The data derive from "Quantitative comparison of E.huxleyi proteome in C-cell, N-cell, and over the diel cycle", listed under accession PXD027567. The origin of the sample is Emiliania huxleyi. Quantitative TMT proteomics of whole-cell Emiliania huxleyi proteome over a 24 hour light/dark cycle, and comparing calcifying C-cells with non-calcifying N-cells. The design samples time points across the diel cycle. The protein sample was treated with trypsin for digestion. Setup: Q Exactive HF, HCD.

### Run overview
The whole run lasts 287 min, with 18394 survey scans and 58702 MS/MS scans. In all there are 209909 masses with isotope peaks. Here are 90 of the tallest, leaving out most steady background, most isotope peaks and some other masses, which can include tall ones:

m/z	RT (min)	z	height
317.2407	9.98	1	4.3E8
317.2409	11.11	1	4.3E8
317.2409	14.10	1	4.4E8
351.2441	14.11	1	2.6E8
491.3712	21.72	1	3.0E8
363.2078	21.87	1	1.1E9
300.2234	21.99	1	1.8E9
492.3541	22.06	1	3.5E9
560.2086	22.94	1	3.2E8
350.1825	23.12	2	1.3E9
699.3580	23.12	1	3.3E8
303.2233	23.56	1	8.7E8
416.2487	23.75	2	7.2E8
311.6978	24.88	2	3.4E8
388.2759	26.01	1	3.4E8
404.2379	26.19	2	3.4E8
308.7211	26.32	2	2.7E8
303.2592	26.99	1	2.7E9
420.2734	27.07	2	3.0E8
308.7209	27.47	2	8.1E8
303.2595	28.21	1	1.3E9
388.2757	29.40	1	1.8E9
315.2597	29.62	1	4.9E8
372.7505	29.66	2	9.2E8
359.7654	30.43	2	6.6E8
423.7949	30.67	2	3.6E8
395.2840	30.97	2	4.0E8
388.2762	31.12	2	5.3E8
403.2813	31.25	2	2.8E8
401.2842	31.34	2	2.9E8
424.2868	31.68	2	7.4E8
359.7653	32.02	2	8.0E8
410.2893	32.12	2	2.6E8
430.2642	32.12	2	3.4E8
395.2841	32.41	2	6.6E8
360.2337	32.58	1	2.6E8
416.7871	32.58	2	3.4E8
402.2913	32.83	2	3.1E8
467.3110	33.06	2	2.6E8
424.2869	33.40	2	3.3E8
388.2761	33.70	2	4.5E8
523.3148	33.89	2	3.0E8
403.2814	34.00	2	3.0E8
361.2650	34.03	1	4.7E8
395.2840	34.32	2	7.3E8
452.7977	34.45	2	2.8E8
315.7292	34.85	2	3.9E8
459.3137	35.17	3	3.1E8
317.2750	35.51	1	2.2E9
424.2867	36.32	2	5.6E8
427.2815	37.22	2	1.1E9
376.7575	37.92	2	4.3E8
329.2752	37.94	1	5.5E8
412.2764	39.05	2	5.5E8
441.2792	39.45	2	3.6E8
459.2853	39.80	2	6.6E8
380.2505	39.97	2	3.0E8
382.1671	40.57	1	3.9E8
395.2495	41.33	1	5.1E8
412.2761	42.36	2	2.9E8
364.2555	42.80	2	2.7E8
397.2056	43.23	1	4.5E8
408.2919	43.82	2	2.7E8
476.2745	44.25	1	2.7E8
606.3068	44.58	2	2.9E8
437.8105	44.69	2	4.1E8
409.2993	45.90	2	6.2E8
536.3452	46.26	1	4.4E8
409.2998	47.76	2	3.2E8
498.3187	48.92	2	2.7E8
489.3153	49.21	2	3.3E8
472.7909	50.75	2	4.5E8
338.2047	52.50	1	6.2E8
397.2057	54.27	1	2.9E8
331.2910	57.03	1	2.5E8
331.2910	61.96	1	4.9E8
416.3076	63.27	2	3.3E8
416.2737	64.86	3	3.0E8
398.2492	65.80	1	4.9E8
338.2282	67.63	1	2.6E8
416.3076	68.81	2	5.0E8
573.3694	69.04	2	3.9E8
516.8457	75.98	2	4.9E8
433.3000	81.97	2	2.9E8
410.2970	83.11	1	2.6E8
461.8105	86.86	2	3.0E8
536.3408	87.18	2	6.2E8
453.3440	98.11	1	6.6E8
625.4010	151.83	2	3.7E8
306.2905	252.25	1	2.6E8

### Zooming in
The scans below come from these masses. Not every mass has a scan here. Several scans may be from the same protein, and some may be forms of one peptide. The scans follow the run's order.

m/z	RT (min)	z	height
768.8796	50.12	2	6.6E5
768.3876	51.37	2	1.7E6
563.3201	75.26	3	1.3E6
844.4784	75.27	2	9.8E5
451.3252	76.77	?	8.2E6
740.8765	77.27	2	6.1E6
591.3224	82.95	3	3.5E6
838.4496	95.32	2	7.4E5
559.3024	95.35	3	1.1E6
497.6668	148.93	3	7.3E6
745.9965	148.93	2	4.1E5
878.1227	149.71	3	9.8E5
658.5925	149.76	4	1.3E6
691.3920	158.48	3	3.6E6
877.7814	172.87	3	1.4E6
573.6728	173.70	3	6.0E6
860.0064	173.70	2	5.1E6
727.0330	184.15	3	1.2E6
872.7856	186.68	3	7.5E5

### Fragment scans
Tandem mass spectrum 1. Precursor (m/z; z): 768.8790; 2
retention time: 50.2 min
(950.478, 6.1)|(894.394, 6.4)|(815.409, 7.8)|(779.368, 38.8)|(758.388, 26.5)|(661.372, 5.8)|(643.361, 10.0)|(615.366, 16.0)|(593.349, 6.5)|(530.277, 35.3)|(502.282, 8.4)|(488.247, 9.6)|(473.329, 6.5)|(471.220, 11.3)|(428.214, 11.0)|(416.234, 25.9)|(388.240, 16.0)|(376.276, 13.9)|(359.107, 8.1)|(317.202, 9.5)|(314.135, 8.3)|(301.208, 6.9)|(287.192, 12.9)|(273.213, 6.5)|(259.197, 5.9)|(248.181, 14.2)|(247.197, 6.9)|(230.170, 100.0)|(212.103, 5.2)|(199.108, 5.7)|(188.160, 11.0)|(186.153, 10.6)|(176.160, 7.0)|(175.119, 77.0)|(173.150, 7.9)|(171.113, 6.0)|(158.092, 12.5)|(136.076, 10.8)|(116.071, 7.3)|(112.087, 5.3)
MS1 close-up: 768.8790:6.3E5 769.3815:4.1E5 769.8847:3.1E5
Interpreted peaks: 175.12 y1; 488.25 y4; 779.37 y7; 894.39 y8; 287.19 b1; 416.23 b2; 530.28 b3; 643.36 b4; 758.39 b5; 815.41 b6; 158.09 y1-NH3; 471.22 y4-NH3; 259.20 a1; 388.24 a2; 502.28 a3; 615.37 a4; 171.11 int(PT-CO); 199.11 int(PT); 314.14 int(PTD); 112.09 R-NH3 immonium; 136.08 Y immonium; 230.17 intact tag
Peptide call: (tmt)-GENIN(deam)GYAPTDR, very high
Protein: Phospho-2-dehydro-3-deoxyheptonate aldolase (EHUX00137_LOCUS43638, A0A7S3X3W5)

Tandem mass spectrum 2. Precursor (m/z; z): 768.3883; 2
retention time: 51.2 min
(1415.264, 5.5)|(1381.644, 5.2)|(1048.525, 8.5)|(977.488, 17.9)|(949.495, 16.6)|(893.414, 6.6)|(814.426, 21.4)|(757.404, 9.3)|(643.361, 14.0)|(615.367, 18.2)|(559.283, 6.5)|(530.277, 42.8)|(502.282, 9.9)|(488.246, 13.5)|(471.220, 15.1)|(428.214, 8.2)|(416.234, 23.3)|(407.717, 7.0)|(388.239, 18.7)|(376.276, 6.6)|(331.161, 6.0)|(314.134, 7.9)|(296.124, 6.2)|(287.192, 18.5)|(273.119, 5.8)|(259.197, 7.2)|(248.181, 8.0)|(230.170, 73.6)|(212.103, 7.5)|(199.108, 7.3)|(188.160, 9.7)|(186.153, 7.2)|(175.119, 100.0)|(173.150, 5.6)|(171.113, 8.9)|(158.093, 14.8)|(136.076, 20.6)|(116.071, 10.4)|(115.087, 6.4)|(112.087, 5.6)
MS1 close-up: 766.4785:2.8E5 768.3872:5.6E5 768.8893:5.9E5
Against scan 1, the neutral mass is about 0.98 Da lighter. The peaks in common include that scan's b1, b2, b3, b4, y1 and y4. Moved by the same mass: that scan's b5 to 757.40, b6 to 814.43, y8 to 893.41.
Interpreted peaks: 175.12 y1; 488.25 y4; 559.28 y5; 893.41 y8; 287.19 b1; 416.23 b2; 530.28 b3; 643.36 b4; 757.40 b5; 814.43 b6; 977.49 b7; 1048.53 b8; 158.09 y1-NH3; 273.12 y2-NH3; 471.22 y4-NH3; 259.20 a1; 388.24 a2; 502.28 a3; 615.37 a4; 949.50 a7; 171.11 int(PT-CO); 199.11 int(PT); 296.12 int(PTD-H2O); 314.13 int(PTD); 112.09 R-NH3 immonium; 136.08 Y immonium; 230.17 intact tag
Peptide call: (tmt)-GENINGYAPTDR, very high
Protein: Phospho-2-dehydro-3-deoxyheptonate aldolase (EHUX00137_LOCUS43638, A0A7S3X3W5)

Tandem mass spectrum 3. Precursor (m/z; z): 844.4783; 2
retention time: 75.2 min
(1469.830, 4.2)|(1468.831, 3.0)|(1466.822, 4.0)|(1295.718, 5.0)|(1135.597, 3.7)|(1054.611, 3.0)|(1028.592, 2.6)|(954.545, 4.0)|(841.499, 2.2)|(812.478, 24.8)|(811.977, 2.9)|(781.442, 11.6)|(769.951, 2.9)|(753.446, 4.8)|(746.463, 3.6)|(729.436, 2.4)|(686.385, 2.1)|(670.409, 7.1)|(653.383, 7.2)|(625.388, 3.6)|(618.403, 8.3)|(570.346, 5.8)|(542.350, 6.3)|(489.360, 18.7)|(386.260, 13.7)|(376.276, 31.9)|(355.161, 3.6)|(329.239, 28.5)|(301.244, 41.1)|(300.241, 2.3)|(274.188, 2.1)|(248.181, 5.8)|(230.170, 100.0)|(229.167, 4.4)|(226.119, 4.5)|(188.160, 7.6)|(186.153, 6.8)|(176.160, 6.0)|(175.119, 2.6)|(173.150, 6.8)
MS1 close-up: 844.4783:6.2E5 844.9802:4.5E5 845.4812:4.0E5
Interpreted peaks: 376.28 y1; 489.36 y2; 618.40 y3; 746.46 y4; 329.24 b1; 386.26 b2; 570.35 b4; 729.44 y4-NH3; 954.55 y6-NH3; 1054.61 y7-CH4SO; 1295.72 y10-CH4SO; 653.38 b5-CH4SO; 781.44 b6-CH4SO; 1135.60 b9-CH4SO; 301.24 a1; 542.35 a4; 812.48 prec-CH4SO++; 355.16 int(PQE); 230.17 intact tag
Peptide call: (tmt)-VGPSM(ox)QPQELK(tmt), very high
Protein: Phospho-2-dehydro-3-deoxyheptonate aldolase (EHUX00137_LOCUS43638, A0A7S3X3W5)

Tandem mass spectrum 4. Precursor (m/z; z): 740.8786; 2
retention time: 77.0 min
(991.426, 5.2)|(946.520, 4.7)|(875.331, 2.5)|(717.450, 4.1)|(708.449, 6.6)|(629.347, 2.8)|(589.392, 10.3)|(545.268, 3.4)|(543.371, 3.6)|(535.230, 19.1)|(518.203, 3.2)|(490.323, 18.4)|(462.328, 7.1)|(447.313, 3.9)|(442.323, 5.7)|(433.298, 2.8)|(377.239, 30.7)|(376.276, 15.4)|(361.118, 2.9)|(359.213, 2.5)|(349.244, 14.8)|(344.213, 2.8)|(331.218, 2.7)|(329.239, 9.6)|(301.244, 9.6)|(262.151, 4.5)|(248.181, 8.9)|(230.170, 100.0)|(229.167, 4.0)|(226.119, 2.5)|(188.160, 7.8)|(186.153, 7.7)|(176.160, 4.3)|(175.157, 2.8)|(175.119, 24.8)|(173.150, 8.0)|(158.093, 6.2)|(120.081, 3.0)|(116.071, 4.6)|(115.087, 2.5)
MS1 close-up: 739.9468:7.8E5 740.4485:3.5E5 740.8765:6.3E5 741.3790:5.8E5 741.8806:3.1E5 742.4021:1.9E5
Interpreted peaks: 175.12 y1; 535.23 y4; 991.43 y9; 377.24 b1; 490.32 b2; 589.39 b3; 717.45 b4; 946.52 b7; 158.09 y1-NH3; 518.20 y4-NH3; 875.33 y8-NH3; 349.24 a1; 462.33 a2; 361.12 int(C(cam)AE); 120.08 F immonium; 230.17 intact tag
Peptide call: (tmt)-FIVQGGDC(cam)AER, very high
Protein: Phospho-2-dehydro-3-deoxyheptonate aldolase (EHUX00137_LOCUS43638, A0A7S3X3W5)

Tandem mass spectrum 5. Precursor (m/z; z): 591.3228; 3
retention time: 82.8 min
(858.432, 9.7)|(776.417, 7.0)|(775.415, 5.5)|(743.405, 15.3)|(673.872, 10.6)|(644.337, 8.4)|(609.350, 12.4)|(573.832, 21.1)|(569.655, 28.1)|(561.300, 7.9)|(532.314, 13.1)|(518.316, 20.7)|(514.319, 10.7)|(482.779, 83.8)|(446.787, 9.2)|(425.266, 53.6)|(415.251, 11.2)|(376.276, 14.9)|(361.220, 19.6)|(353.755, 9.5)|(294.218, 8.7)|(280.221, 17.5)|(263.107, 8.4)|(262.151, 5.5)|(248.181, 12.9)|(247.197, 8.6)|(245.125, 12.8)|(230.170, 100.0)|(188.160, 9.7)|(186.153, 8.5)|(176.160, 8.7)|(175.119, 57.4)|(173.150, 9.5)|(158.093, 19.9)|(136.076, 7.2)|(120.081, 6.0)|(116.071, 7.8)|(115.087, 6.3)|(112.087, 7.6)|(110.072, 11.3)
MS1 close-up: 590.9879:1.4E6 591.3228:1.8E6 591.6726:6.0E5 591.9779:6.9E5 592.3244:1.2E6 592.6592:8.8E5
Interpreted peaks: 175.12 y1; 262.15 y2; 361.22 y3; 561.30 y5; 294.22 b1++; 425.27 b3++; 482.78 b4++; 532.31 b5++; 158.09 y1-NH3; 245.13 y2-NH3; 644.34 y6-CH4SO; 743.41 y7-CH4SO; 858.43 y8-CH4SO; 569.66 prec-CH4SO+++; 112.09 R-NH3 immonium; 120.08 F immonium; 230.17 intact tag
Peptide call: (tmt)-K(tmt)FDDVM(ox)AEVSR picked at isotope +1, very high
Protein: Phospho-2-dehydro-3-deoxyheptonate aldolase (EHUX00137_LOCUS43638, A0A7S3X3W5)

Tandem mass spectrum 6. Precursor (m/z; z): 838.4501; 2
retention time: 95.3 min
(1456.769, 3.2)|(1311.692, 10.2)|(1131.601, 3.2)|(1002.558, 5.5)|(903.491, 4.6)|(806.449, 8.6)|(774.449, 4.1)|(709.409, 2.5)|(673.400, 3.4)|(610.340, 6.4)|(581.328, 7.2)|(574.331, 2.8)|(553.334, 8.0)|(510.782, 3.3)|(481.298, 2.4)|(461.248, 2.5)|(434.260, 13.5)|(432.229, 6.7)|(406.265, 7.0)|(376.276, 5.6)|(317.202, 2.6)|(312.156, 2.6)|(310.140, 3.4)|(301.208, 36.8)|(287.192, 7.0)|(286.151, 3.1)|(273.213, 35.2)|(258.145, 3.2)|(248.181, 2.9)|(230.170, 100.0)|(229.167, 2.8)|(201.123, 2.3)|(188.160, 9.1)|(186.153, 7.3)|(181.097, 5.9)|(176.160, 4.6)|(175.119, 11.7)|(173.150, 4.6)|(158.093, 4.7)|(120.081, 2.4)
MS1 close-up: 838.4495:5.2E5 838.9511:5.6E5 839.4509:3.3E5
Interpreted peaks: 175.12 y1; 574.33 y6; 673.40 y7; 774.45 y8; 903.49 y9; 1002.56 y10; 1131.60 y11; 301.21 b1; 158.09 y1-NH3; 286.15 y3-NH3; 1311.69 y13-CH4SO; 481.30 b3-CH4SO; 610.34 b4-CH4SO; 709.41 b5-CH4SO; 273.21 a1; 806.45 prec-CH4SO++; 258.15 int(TVG); 230.17 intact tag
Peptide call: (tmt)-APM(ox)EVETVATVGAR, very high
Protein: Phospho-2-dehydro-3-deoxyheptonate aldolase (EHUX00137_LOCUS43638, A0A7S3X3W5)

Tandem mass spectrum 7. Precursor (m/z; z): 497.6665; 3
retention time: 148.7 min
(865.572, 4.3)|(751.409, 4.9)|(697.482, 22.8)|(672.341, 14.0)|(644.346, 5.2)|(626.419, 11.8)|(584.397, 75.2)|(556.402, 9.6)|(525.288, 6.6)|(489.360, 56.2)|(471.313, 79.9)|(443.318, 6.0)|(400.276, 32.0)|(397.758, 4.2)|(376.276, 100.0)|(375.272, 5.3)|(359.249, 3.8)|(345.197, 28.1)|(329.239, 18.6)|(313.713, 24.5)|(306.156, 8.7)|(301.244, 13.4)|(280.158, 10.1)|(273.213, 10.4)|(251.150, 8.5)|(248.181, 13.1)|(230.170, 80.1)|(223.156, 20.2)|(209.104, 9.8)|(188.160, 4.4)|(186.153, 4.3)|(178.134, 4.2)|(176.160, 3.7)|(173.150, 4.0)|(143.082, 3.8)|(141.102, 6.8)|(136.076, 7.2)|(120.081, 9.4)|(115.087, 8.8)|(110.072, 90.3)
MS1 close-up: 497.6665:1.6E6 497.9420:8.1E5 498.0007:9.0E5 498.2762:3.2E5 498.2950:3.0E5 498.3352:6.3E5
Interpreted peaks: 376.28 y1; 489.36 y2; 626.42 y3; 313.71 y3++; 397.76 y5++; 329.24 b1; 400.28 b2; 471.31 b3; 584.40 b4; 697.48 b5; 865.57 b7; 359.25 y1-NH3; 301.24 a1; 443.32 a3; 556.40 a4; 115.09 int(AA-CO); 143.08 int(AA); 209.10 int(AH); 223.16 int(HI-CO); 251.15 int(HI); 306.16 int(PAH); 110.07 H immonium; 230.17 intact tag
Peptide call: (tmt)-VAALLPAHIK(tmt), very high
Protein: Phospho-2-dehydro-3-deoxyheptonate aldolase (EHUX00137_LOCUS43638, A0A7S3X3W5)

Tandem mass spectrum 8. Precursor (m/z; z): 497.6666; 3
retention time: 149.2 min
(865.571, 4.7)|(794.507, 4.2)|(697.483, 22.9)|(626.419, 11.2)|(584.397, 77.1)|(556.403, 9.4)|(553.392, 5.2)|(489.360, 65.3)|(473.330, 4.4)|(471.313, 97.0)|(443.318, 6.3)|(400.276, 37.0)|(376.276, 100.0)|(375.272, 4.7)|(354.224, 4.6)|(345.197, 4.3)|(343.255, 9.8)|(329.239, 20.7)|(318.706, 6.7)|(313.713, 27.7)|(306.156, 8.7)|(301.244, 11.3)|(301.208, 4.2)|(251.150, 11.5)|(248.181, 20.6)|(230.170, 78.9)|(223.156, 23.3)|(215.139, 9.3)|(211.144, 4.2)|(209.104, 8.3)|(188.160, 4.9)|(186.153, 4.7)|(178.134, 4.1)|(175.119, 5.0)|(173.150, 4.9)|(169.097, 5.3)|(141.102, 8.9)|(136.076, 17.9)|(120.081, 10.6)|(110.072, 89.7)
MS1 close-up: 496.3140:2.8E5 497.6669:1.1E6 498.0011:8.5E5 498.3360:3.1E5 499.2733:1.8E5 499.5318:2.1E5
The same precursor as scan 7. Recurring here: that scan's b3, b4, b5, b7, y1, y2, y3 and y3++.
Interpreted peaks: 376.28 y1; 489.36 y2; 626.42 y3; 313.71 y3++; 794.51 y5; 329.24 b1; 400.28 b2; 471.31 b3; 584.40 b4; 697.48 b5; 865.57 b7; 301.24 a1; 443.32 a3; 556.40 a4; 141.10 int(PA-CO); 169.10 int(PA); 209.10 int(AH); 211.14 int(LP); 223.16 int(HI-CO); 251.15 int(HI); 306.16 int(PAH); 110.07 H immonium; 230.17 intact tag
Peptide call: (tmt)-VAALLPAHIK(tmt), very high
Protein: Phospho-2-dehydro-3-deoxyheptonate aldolase (EHUX00137_LOCUS43638, A0A7S3X3W5)

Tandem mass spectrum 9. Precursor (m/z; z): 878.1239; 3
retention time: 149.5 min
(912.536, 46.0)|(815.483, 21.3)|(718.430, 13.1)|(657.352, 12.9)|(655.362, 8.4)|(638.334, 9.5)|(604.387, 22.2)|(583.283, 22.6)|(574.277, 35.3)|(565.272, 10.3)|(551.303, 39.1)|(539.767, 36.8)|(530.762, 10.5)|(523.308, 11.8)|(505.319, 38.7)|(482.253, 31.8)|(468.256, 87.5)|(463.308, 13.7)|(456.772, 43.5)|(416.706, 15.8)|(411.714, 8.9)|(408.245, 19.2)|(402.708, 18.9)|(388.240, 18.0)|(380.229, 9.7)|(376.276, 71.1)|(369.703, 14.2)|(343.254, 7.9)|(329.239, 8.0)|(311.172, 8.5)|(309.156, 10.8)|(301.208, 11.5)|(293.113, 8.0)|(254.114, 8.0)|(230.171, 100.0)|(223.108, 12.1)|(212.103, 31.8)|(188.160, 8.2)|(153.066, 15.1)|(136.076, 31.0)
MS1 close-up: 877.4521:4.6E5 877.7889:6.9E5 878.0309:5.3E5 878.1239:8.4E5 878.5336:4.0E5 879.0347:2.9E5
Interpreted peaks: 376.28 y1; 505.32 y2; 604.39 y3; 718.43 y4; 815.48 y5; 408.25 y5++; 912.54 y6; 456.77 y6++; 301.21 b1; 388.24 b2; 551.30 b3; 638.33 b4; 523.31 a3; 212.10 int(PN); 293.11 int(YE); 309.16 int(PPN); 311.17 int(PNV); 136.08 Y immonium; 230.17 intact tag
Peptide call: (tmt)-ASYSM(ox)ELDSYEVVPPNVEK(tmt) picked at isotope +1, high
Protein: Tr-type G domain-containing protein (EHUX00137_LOCUS10795, A0A7S3RYX1)

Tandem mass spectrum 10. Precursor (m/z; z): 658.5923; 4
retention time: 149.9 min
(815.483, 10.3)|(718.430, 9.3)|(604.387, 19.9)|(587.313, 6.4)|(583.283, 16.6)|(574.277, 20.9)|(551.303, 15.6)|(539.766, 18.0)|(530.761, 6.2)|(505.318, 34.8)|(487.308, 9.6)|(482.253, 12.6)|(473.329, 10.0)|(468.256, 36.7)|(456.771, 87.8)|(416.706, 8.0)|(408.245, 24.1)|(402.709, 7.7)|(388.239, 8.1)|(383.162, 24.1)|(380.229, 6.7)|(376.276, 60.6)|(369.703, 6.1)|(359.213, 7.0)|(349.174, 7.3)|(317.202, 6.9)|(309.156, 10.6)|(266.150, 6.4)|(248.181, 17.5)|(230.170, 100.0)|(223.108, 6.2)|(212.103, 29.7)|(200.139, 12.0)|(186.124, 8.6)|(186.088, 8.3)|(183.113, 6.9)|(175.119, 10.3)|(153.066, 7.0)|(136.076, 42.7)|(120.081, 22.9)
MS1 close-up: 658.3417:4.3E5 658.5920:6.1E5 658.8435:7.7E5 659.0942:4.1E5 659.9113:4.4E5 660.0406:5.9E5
Interpreted peaks: 376.28 y1; 505.32 y2; 604.39 y3; 718.43 y4; 815.48 y5; 408.25 y5++; 456.77 y6++; 388.24 b2; 551.30 b3; 487.31 y2-H2O; 212.10 int(PN); 309.16 int(PPN); 136.08 Y immonium; 230.17 intact tag
Peptide call: (tmt)-ASYSM(ox)ELDSYEVVPPNVEK(tmt), high
Protein: Tr-type G domain-containing protein (EHUX00137_LOCUS10795, A0A7S3RYX1)

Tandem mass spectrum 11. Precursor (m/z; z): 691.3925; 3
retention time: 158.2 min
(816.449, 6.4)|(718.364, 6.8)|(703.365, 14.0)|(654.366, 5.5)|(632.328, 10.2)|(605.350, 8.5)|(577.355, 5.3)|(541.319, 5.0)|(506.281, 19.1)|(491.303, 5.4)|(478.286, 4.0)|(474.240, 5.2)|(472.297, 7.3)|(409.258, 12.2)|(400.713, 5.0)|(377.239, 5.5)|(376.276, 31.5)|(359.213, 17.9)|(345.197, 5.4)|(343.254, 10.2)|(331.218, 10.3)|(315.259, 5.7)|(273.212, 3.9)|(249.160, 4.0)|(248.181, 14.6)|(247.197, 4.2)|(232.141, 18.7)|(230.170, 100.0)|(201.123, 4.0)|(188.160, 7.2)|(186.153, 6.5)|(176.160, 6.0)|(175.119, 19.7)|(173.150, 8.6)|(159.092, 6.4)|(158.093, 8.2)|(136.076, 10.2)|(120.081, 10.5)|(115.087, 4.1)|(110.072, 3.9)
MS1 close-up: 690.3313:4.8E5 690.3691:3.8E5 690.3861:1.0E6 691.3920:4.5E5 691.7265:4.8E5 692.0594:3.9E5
Interpreted peaks: 175.12 y1; 232.14 y2; 409.26 y5++; 359.21 b1; 472.30 b2; 632.33 b3; 703.37 b4; 816.45 b5; 158.09 y1-NH3; 331.22 a1; 230.17 intact tag
Peptide call: (tmt)-ELC(cam)AILNPDK(tmt)VEGR, very high
Protein: Phospho-2-dehydro-3-deoxyheptonate aldolase (EHUX00137_LOCUS43638, A0A7S3X3W5)

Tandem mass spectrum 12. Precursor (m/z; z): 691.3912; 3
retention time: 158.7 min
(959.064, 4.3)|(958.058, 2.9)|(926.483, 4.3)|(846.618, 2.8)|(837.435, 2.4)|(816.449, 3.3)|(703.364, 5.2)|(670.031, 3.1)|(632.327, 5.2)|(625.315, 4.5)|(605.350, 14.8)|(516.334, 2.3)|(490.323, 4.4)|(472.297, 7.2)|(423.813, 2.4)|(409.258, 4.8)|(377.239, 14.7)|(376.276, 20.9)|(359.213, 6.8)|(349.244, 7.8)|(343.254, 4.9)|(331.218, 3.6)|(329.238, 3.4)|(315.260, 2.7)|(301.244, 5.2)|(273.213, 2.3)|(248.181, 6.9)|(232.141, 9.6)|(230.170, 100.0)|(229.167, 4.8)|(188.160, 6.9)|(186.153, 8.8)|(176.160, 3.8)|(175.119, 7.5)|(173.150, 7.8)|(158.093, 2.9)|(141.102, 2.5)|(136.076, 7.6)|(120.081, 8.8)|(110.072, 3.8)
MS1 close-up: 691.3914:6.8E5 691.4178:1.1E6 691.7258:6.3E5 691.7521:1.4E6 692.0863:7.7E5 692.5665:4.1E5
The same precursor as scan 11. Shared peaks include that scan's b1, b2, b3, b4, b5, y1, y2 and y5++.
Interpreted peaks: 175.12 y1; 232.14 y2; 409.26 y5++; 359.21 b1; 472.30 b2; 632.33 b3; 703.36 b4; 816.45 b5; 158.09 y1-NH3; 331.22 a1; 230.17 intact tag
Peptide call: (tmt)-ELC(cam)AILNPDK(tmt)VEGR, very high
Protein: Phospho-2-dehydro-3-deoxyheptonate aldolase (EHUX00137_LOCUS43638, A0A7S3X3W5)

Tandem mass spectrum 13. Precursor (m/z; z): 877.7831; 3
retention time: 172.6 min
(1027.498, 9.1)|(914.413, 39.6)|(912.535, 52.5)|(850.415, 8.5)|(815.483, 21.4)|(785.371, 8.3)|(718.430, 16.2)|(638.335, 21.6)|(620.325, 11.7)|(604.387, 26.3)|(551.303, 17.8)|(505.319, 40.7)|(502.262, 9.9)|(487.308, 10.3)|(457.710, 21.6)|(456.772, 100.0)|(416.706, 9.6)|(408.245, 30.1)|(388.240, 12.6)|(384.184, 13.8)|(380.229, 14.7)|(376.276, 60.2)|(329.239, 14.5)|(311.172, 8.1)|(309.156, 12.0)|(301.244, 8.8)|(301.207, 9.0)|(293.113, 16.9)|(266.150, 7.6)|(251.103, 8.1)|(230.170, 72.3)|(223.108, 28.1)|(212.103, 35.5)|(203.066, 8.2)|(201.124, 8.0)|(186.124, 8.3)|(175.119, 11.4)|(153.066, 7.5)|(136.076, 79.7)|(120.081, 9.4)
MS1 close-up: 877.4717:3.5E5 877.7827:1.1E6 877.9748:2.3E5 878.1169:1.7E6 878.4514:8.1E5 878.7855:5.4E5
Same neutral mass as scan 10, in a different charge state, but 23 min later. Recurring here: that scan's b3, y1, y2, y3, y4, y5, y5++ and y6++.
Interpreted peaks: 376.28 y1; 505.32 y2; 604.39 y3; 718.43 y4; 815.48 y5; 408.25 y5++; 912.54 y6; 456.77 y6++; 301.21 b1; 388.24 b2; 551.30 b3; 638.34 b4; 785.37 b5; 914.41 b6; 1027.50 b7; 487.31 y2-H2O; 620.33 b4-H2O; 850.42 b6-CH4SO; 203.07 int(DS); 212.10 int(PN); 223.11 int(SY-CO); 251.10 int(SY); 293.11 int(YE); 309.16 int(PPN); 311.17 int(PNV); 136.08 Y immonium; 230.17 intact tag
Peptide call: (tmt)-ASYSM(ox)ELDSYEVVPPNVEK(tmt), very high
Protein: Tr-type G domain-containing protein (EHUX00137_LOCUS10795, A0A7S3RYX1)

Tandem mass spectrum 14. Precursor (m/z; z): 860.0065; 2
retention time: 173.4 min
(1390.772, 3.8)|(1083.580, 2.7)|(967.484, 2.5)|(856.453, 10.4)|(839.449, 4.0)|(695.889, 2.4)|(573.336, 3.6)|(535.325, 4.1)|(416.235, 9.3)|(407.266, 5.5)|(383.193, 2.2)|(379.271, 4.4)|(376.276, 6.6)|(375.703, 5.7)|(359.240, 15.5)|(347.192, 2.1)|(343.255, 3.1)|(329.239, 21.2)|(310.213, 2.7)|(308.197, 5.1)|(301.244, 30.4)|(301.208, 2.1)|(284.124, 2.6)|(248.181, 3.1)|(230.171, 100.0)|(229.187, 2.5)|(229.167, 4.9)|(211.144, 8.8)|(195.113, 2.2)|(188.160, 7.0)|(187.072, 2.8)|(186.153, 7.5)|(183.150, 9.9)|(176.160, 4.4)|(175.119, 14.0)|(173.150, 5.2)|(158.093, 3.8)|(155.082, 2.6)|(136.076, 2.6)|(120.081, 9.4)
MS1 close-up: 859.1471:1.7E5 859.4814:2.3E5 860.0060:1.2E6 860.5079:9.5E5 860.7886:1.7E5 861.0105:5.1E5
Interpreted peaks: 175.12 y1; 359.24 y3; 573.34 y5; 856.45 y8; 1083.58 y10; 1390.77 y13; 695.89 y13++; 329.24 b1; 158.09 y1-NH3; 967.48 y9-NH3; 301.24 a1; 284.12 int(PGE); 308.20 int(PPL); 310.21 int(PLV); 383.19 int(PGEV); 407.27 int(PPLV); 535.33 int(PPLVQ); 230.17 intact tag
Peptide call: (tmt)-VPPLVQPGEVDALR, high
Protein: Phospho-2-dehydro-3-deoxyheptonate aldolase (EHUX00137_LOCUS43638, A0A7S3X3W5)

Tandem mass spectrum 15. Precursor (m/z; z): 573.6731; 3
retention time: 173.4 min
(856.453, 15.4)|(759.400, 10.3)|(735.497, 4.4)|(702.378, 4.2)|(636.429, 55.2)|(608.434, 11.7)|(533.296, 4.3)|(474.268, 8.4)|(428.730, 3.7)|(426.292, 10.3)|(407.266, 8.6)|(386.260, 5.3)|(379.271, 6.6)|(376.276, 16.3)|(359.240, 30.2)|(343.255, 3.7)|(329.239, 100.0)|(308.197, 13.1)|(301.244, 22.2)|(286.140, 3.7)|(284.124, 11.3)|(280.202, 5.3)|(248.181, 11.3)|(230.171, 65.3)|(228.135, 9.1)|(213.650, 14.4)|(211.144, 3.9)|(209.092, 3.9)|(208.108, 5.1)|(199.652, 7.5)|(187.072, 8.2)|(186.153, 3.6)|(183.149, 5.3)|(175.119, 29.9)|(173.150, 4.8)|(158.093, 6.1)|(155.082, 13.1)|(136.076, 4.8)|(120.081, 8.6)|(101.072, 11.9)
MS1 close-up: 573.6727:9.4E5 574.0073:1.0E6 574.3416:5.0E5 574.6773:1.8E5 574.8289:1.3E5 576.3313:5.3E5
Same neutral mass as scan 14, in a different charge state and at about the same time. Shared peaks include scan 14's b1, y1, y3 and y8.
Interpreted peaks: 175.12 y1; 359.24 y3; 474.27 y4; 702.38 y6; 759.40 y7; 856.45 y8; 428.73 y8++; 329.24 b1; 426.29 b2; 636.43 b4; 735.50 b5; 158.09 y1-NH3; 301.24 a1; 608.43 a4; 155.08 int(PG); 183.15 int(PL-CO); 187.07 int(GE); 211.14 int(PL); 228.14 int(VQ); 284.12 int(PGE); 286.14 int(GEV); 308.20 int(PPL); 407.27 int(PPLV); 101.07 Q immonium; 230.17 intact tag
Peptide call: (tmt)-VPPLVQPGEVDALR, very high
Protein: Phospho-2-dehydro-3-deoxyheptonate aldolase (EHUX00137_LOCUS43638, A0A7S3X3W5)

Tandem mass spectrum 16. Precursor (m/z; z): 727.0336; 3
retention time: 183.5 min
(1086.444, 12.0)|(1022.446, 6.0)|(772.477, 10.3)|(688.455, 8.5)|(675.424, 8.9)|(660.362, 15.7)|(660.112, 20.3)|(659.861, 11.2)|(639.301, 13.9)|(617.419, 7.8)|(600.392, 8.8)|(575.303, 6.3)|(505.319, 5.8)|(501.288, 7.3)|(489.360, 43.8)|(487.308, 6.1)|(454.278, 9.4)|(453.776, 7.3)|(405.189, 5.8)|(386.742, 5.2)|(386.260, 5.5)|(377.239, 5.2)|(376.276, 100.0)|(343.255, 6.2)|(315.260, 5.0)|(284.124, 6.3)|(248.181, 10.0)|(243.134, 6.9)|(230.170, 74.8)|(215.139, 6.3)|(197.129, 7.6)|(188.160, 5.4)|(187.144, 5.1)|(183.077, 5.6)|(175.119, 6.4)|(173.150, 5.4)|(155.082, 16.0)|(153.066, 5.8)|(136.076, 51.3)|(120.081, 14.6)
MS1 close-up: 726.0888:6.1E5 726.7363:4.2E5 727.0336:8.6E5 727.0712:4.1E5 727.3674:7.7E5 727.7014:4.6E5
Interpreted peaks: 376.28 y1; 489.36 y2; 617.42 y3; 688.46 y4; 377.24 b1; 639.30 b3; 1086.44 b7; 600.39 y3-NH3; 575.30 b3-CH4SO; 1022.45 b7-CH4SO; 215.14 int(LE-CO); 243.13 int(LE); 120.08 F immonium; 136.08 Y immonium; 230.17 intact tag
Peptide call: (tmt)-FM(ox)DC(cam)TADYLEAQLK(tmt), very high
Protein: Phospho-2-dehydro-3-deoxyheptonate aldolase (EHUX00137_LOCUS43638, A0A7S3X3W5)

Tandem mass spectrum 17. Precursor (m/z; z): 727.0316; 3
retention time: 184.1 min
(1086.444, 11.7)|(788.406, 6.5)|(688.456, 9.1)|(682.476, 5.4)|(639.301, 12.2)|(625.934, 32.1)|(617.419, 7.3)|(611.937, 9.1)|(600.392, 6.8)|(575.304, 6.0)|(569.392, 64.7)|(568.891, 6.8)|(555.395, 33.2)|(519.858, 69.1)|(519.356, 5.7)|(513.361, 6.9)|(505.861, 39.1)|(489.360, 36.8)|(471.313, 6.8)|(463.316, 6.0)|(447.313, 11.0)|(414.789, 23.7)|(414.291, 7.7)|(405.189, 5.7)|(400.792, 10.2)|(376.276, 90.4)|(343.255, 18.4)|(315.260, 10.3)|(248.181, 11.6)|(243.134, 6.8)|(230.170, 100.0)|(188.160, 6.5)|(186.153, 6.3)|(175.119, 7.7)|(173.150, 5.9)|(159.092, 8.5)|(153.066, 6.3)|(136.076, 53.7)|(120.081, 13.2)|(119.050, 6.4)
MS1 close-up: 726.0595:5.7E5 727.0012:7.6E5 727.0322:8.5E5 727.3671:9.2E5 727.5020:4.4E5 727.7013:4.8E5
Same precursor as scan 16. The peaks in common include scan 16's b3, b7, y1, y2, y3 and y4.
Interpreted peaks: 376.28 y1; 489.36 y2; 617.42 y3; 688.46 y4; 639.30 b3; 1086.44 b7; 600.39 y3-NH3; 575.30 b3-CH4SO; 120.08 F immonium; 136.08 Y immonium; 230.17 intact tag
Peptide call: (tmt)-FM(ox)DC(cam)TADYLEAQLK(tmt), high
Protein: Phospho-2-dehydro-3-deoxyheptonate aldolase (EHUX00137_LOCUS43638, A0A7S3X3W5)

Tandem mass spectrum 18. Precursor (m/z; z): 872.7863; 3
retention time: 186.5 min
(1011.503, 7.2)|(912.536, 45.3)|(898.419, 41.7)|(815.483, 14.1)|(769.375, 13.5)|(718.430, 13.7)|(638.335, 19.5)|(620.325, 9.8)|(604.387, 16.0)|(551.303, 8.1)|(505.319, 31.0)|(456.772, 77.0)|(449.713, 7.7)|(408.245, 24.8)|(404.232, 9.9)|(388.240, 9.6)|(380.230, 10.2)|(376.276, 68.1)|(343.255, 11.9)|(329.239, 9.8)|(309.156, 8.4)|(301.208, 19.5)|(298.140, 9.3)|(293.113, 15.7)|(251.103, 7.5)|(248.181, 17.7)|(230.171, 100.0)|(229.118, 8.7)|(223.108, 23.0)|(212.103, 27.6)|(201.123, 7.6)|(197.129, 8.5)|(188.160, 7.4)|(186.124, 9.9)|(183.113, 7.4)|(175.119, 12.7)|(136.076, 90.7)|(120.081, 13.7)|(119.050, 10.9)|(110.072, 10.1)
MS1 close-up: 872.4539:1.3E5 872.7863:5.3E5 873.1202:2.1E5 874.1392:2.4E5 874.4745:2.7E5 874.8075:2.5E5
Interpreted peaks: 376.28 y1; 505.32 y2; 604.39 y3; 718.43 y4; 815.48 y5; 408.25 y5++; 912.54 y6; 456.77 y6++; 301.21 b1; 388.24 b2; 551.30 b3; 638.34 b4; 769.38 b5; 898.42 b6; 1011.50 b7; 620.33 b4-H2O; 197.13 int(VP); 201.12 int(LD-CO); 212.10 int(PN); 223.11 int(SY-CO); 229.12 int(LD); 251.10 int(SY); 293.11 int(YE); 309.16 int(PPN); 136.08 Y immonium; 230.17 intact tag
Peptide call: (tmt)-ASYSMELDSYEVVPPNVEK(tmt) picked at isotope +1, very high
Protein: Tr-type G domain-containing protein (EHUX00137_LOCUS10795, A0A7S3RYX1)

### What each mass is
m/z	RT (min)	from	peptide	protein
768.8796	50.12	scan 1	(tmt)-GENIN(deam)GYAPTDR	Phospho-2-dehydro-3-deoxyheptonate aldolase (A0A7S3X3W5)
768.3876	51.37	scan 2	(tmt)-GENINGYAPTDR	Phospho-2-dehydro-3-deoxyheptonate aldolase (A0A7S3X3W5)
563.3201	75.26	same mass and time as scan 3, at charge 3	(tmt)-VGPSM(ox)QPQELK(tmt)	Phospho-2-dehydro-3-deoxyheptonate aldolase (A0A7S3X3W5)
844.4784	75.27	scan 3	(tmt)-VGPSM(ox)QPQELK(tmt)	Phospho-2-dehydro-3-deoxyheptonate aldolase (A0A7S3X3W5)
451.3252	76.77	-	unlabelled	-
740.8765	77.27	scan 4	(tmt)-FIVQGGDC(cam)AER	Phospho-2-dehydro-3-deoxyheptonate aldolase (A0A7S3X3W5)
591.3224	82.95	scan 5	(tmt)-K(tmt)FDDVM(ox)AEVSR picked at isotope +1	Phospho-2-dehydro-3-deoxyheptonate aldolase (A0A7S3X3W5)
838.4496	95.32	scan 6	(tmt)-APM(ox)EVETVATVGAR	Phospho-2-dehydro-3-deoxyheptonate aldolase (A0A7S3X3W5)
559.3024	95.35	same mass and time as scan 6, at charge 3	(tmt)-APM(ox)EVETVATVGAR	Phospho-2-dehydro-3-deoxyheptonate aldolase (A0A7S3X3W5)
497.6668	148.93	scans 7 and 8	(tmt)-VAALLPAHIK(tmt)	Phospho-2-dehydro-3-deoxyheptonate aldolase (A0A7S3X3W5)
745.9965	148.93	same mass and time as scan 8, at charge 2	(tmt)-VAALLPAHIK(tmt)	Phospho-2-dehydro-3-deoxyheptonate aldolase (A0A7S3X3W5)
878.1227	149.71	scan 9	(tmt)-ASYSM(ox)ELDSYEVVPPNVEK(tmt) picked at isotope +1	Tr-type G domain-containing protein (A0A7S3RYX1)
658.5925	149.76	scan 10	(tmt)-ASYSM(ox)ELDSYEVVPPNVEK(tmt)	Tr-type G domain-containing protein (A0A7S3RYX1)
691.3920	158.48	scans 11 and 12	(tmt)-ELC(cam)AILNPDK(tmt)VEGR	Phospho-2-dehydro-3-deoxyheptonate aldolase (A0A7S3X3W5)
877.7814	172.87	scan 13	(tmt)-ASYSM(ox)ELDSYEVVPPNVEK(tmt)	Tr-type G domain-containing protein (A0A7S3RYX1)
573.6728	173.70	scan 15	(tmt)-VPPLVQPGEVDALR	Phospho-2-dehydro-3-deoxyheptonate aldolase (A0A7S3X3W5)
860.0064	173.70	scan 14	(tmt)-VPPLVQPGEVDALR	Phospho-2-dehydro-3-deoxyheptonate aldolase (A0A7S3X3W5)
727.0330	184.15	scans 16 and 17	(tmt)-FM(ox)DC(cam)TADYLEAQLK(tmt)	Phospho-2-dehydro-3-deoxyheptonate aldolase (A0A7S3X3W5)
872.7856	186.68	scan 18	(tmt)-ASYSMELDSYEVVPPNVEK(tmt) picked at isotope +1	Tr-type G domain-containing protein (A0A7S3RYX1)

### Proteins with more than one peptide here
- Scans 1, 2, 3, 4, 5, 6, 7, 8, 11, 12, 14, 15, 16 and 17: 9 peptides of Phospho-2-dehydro-3-deoxyheptonate aldolase (EHUX00137_LOCUS43638, A0A7S3X3W5). These scans cover residues 12-25, 60-73, 85-109, 158-169, 299-323, 335-344 and 375-385 of its 456 residues.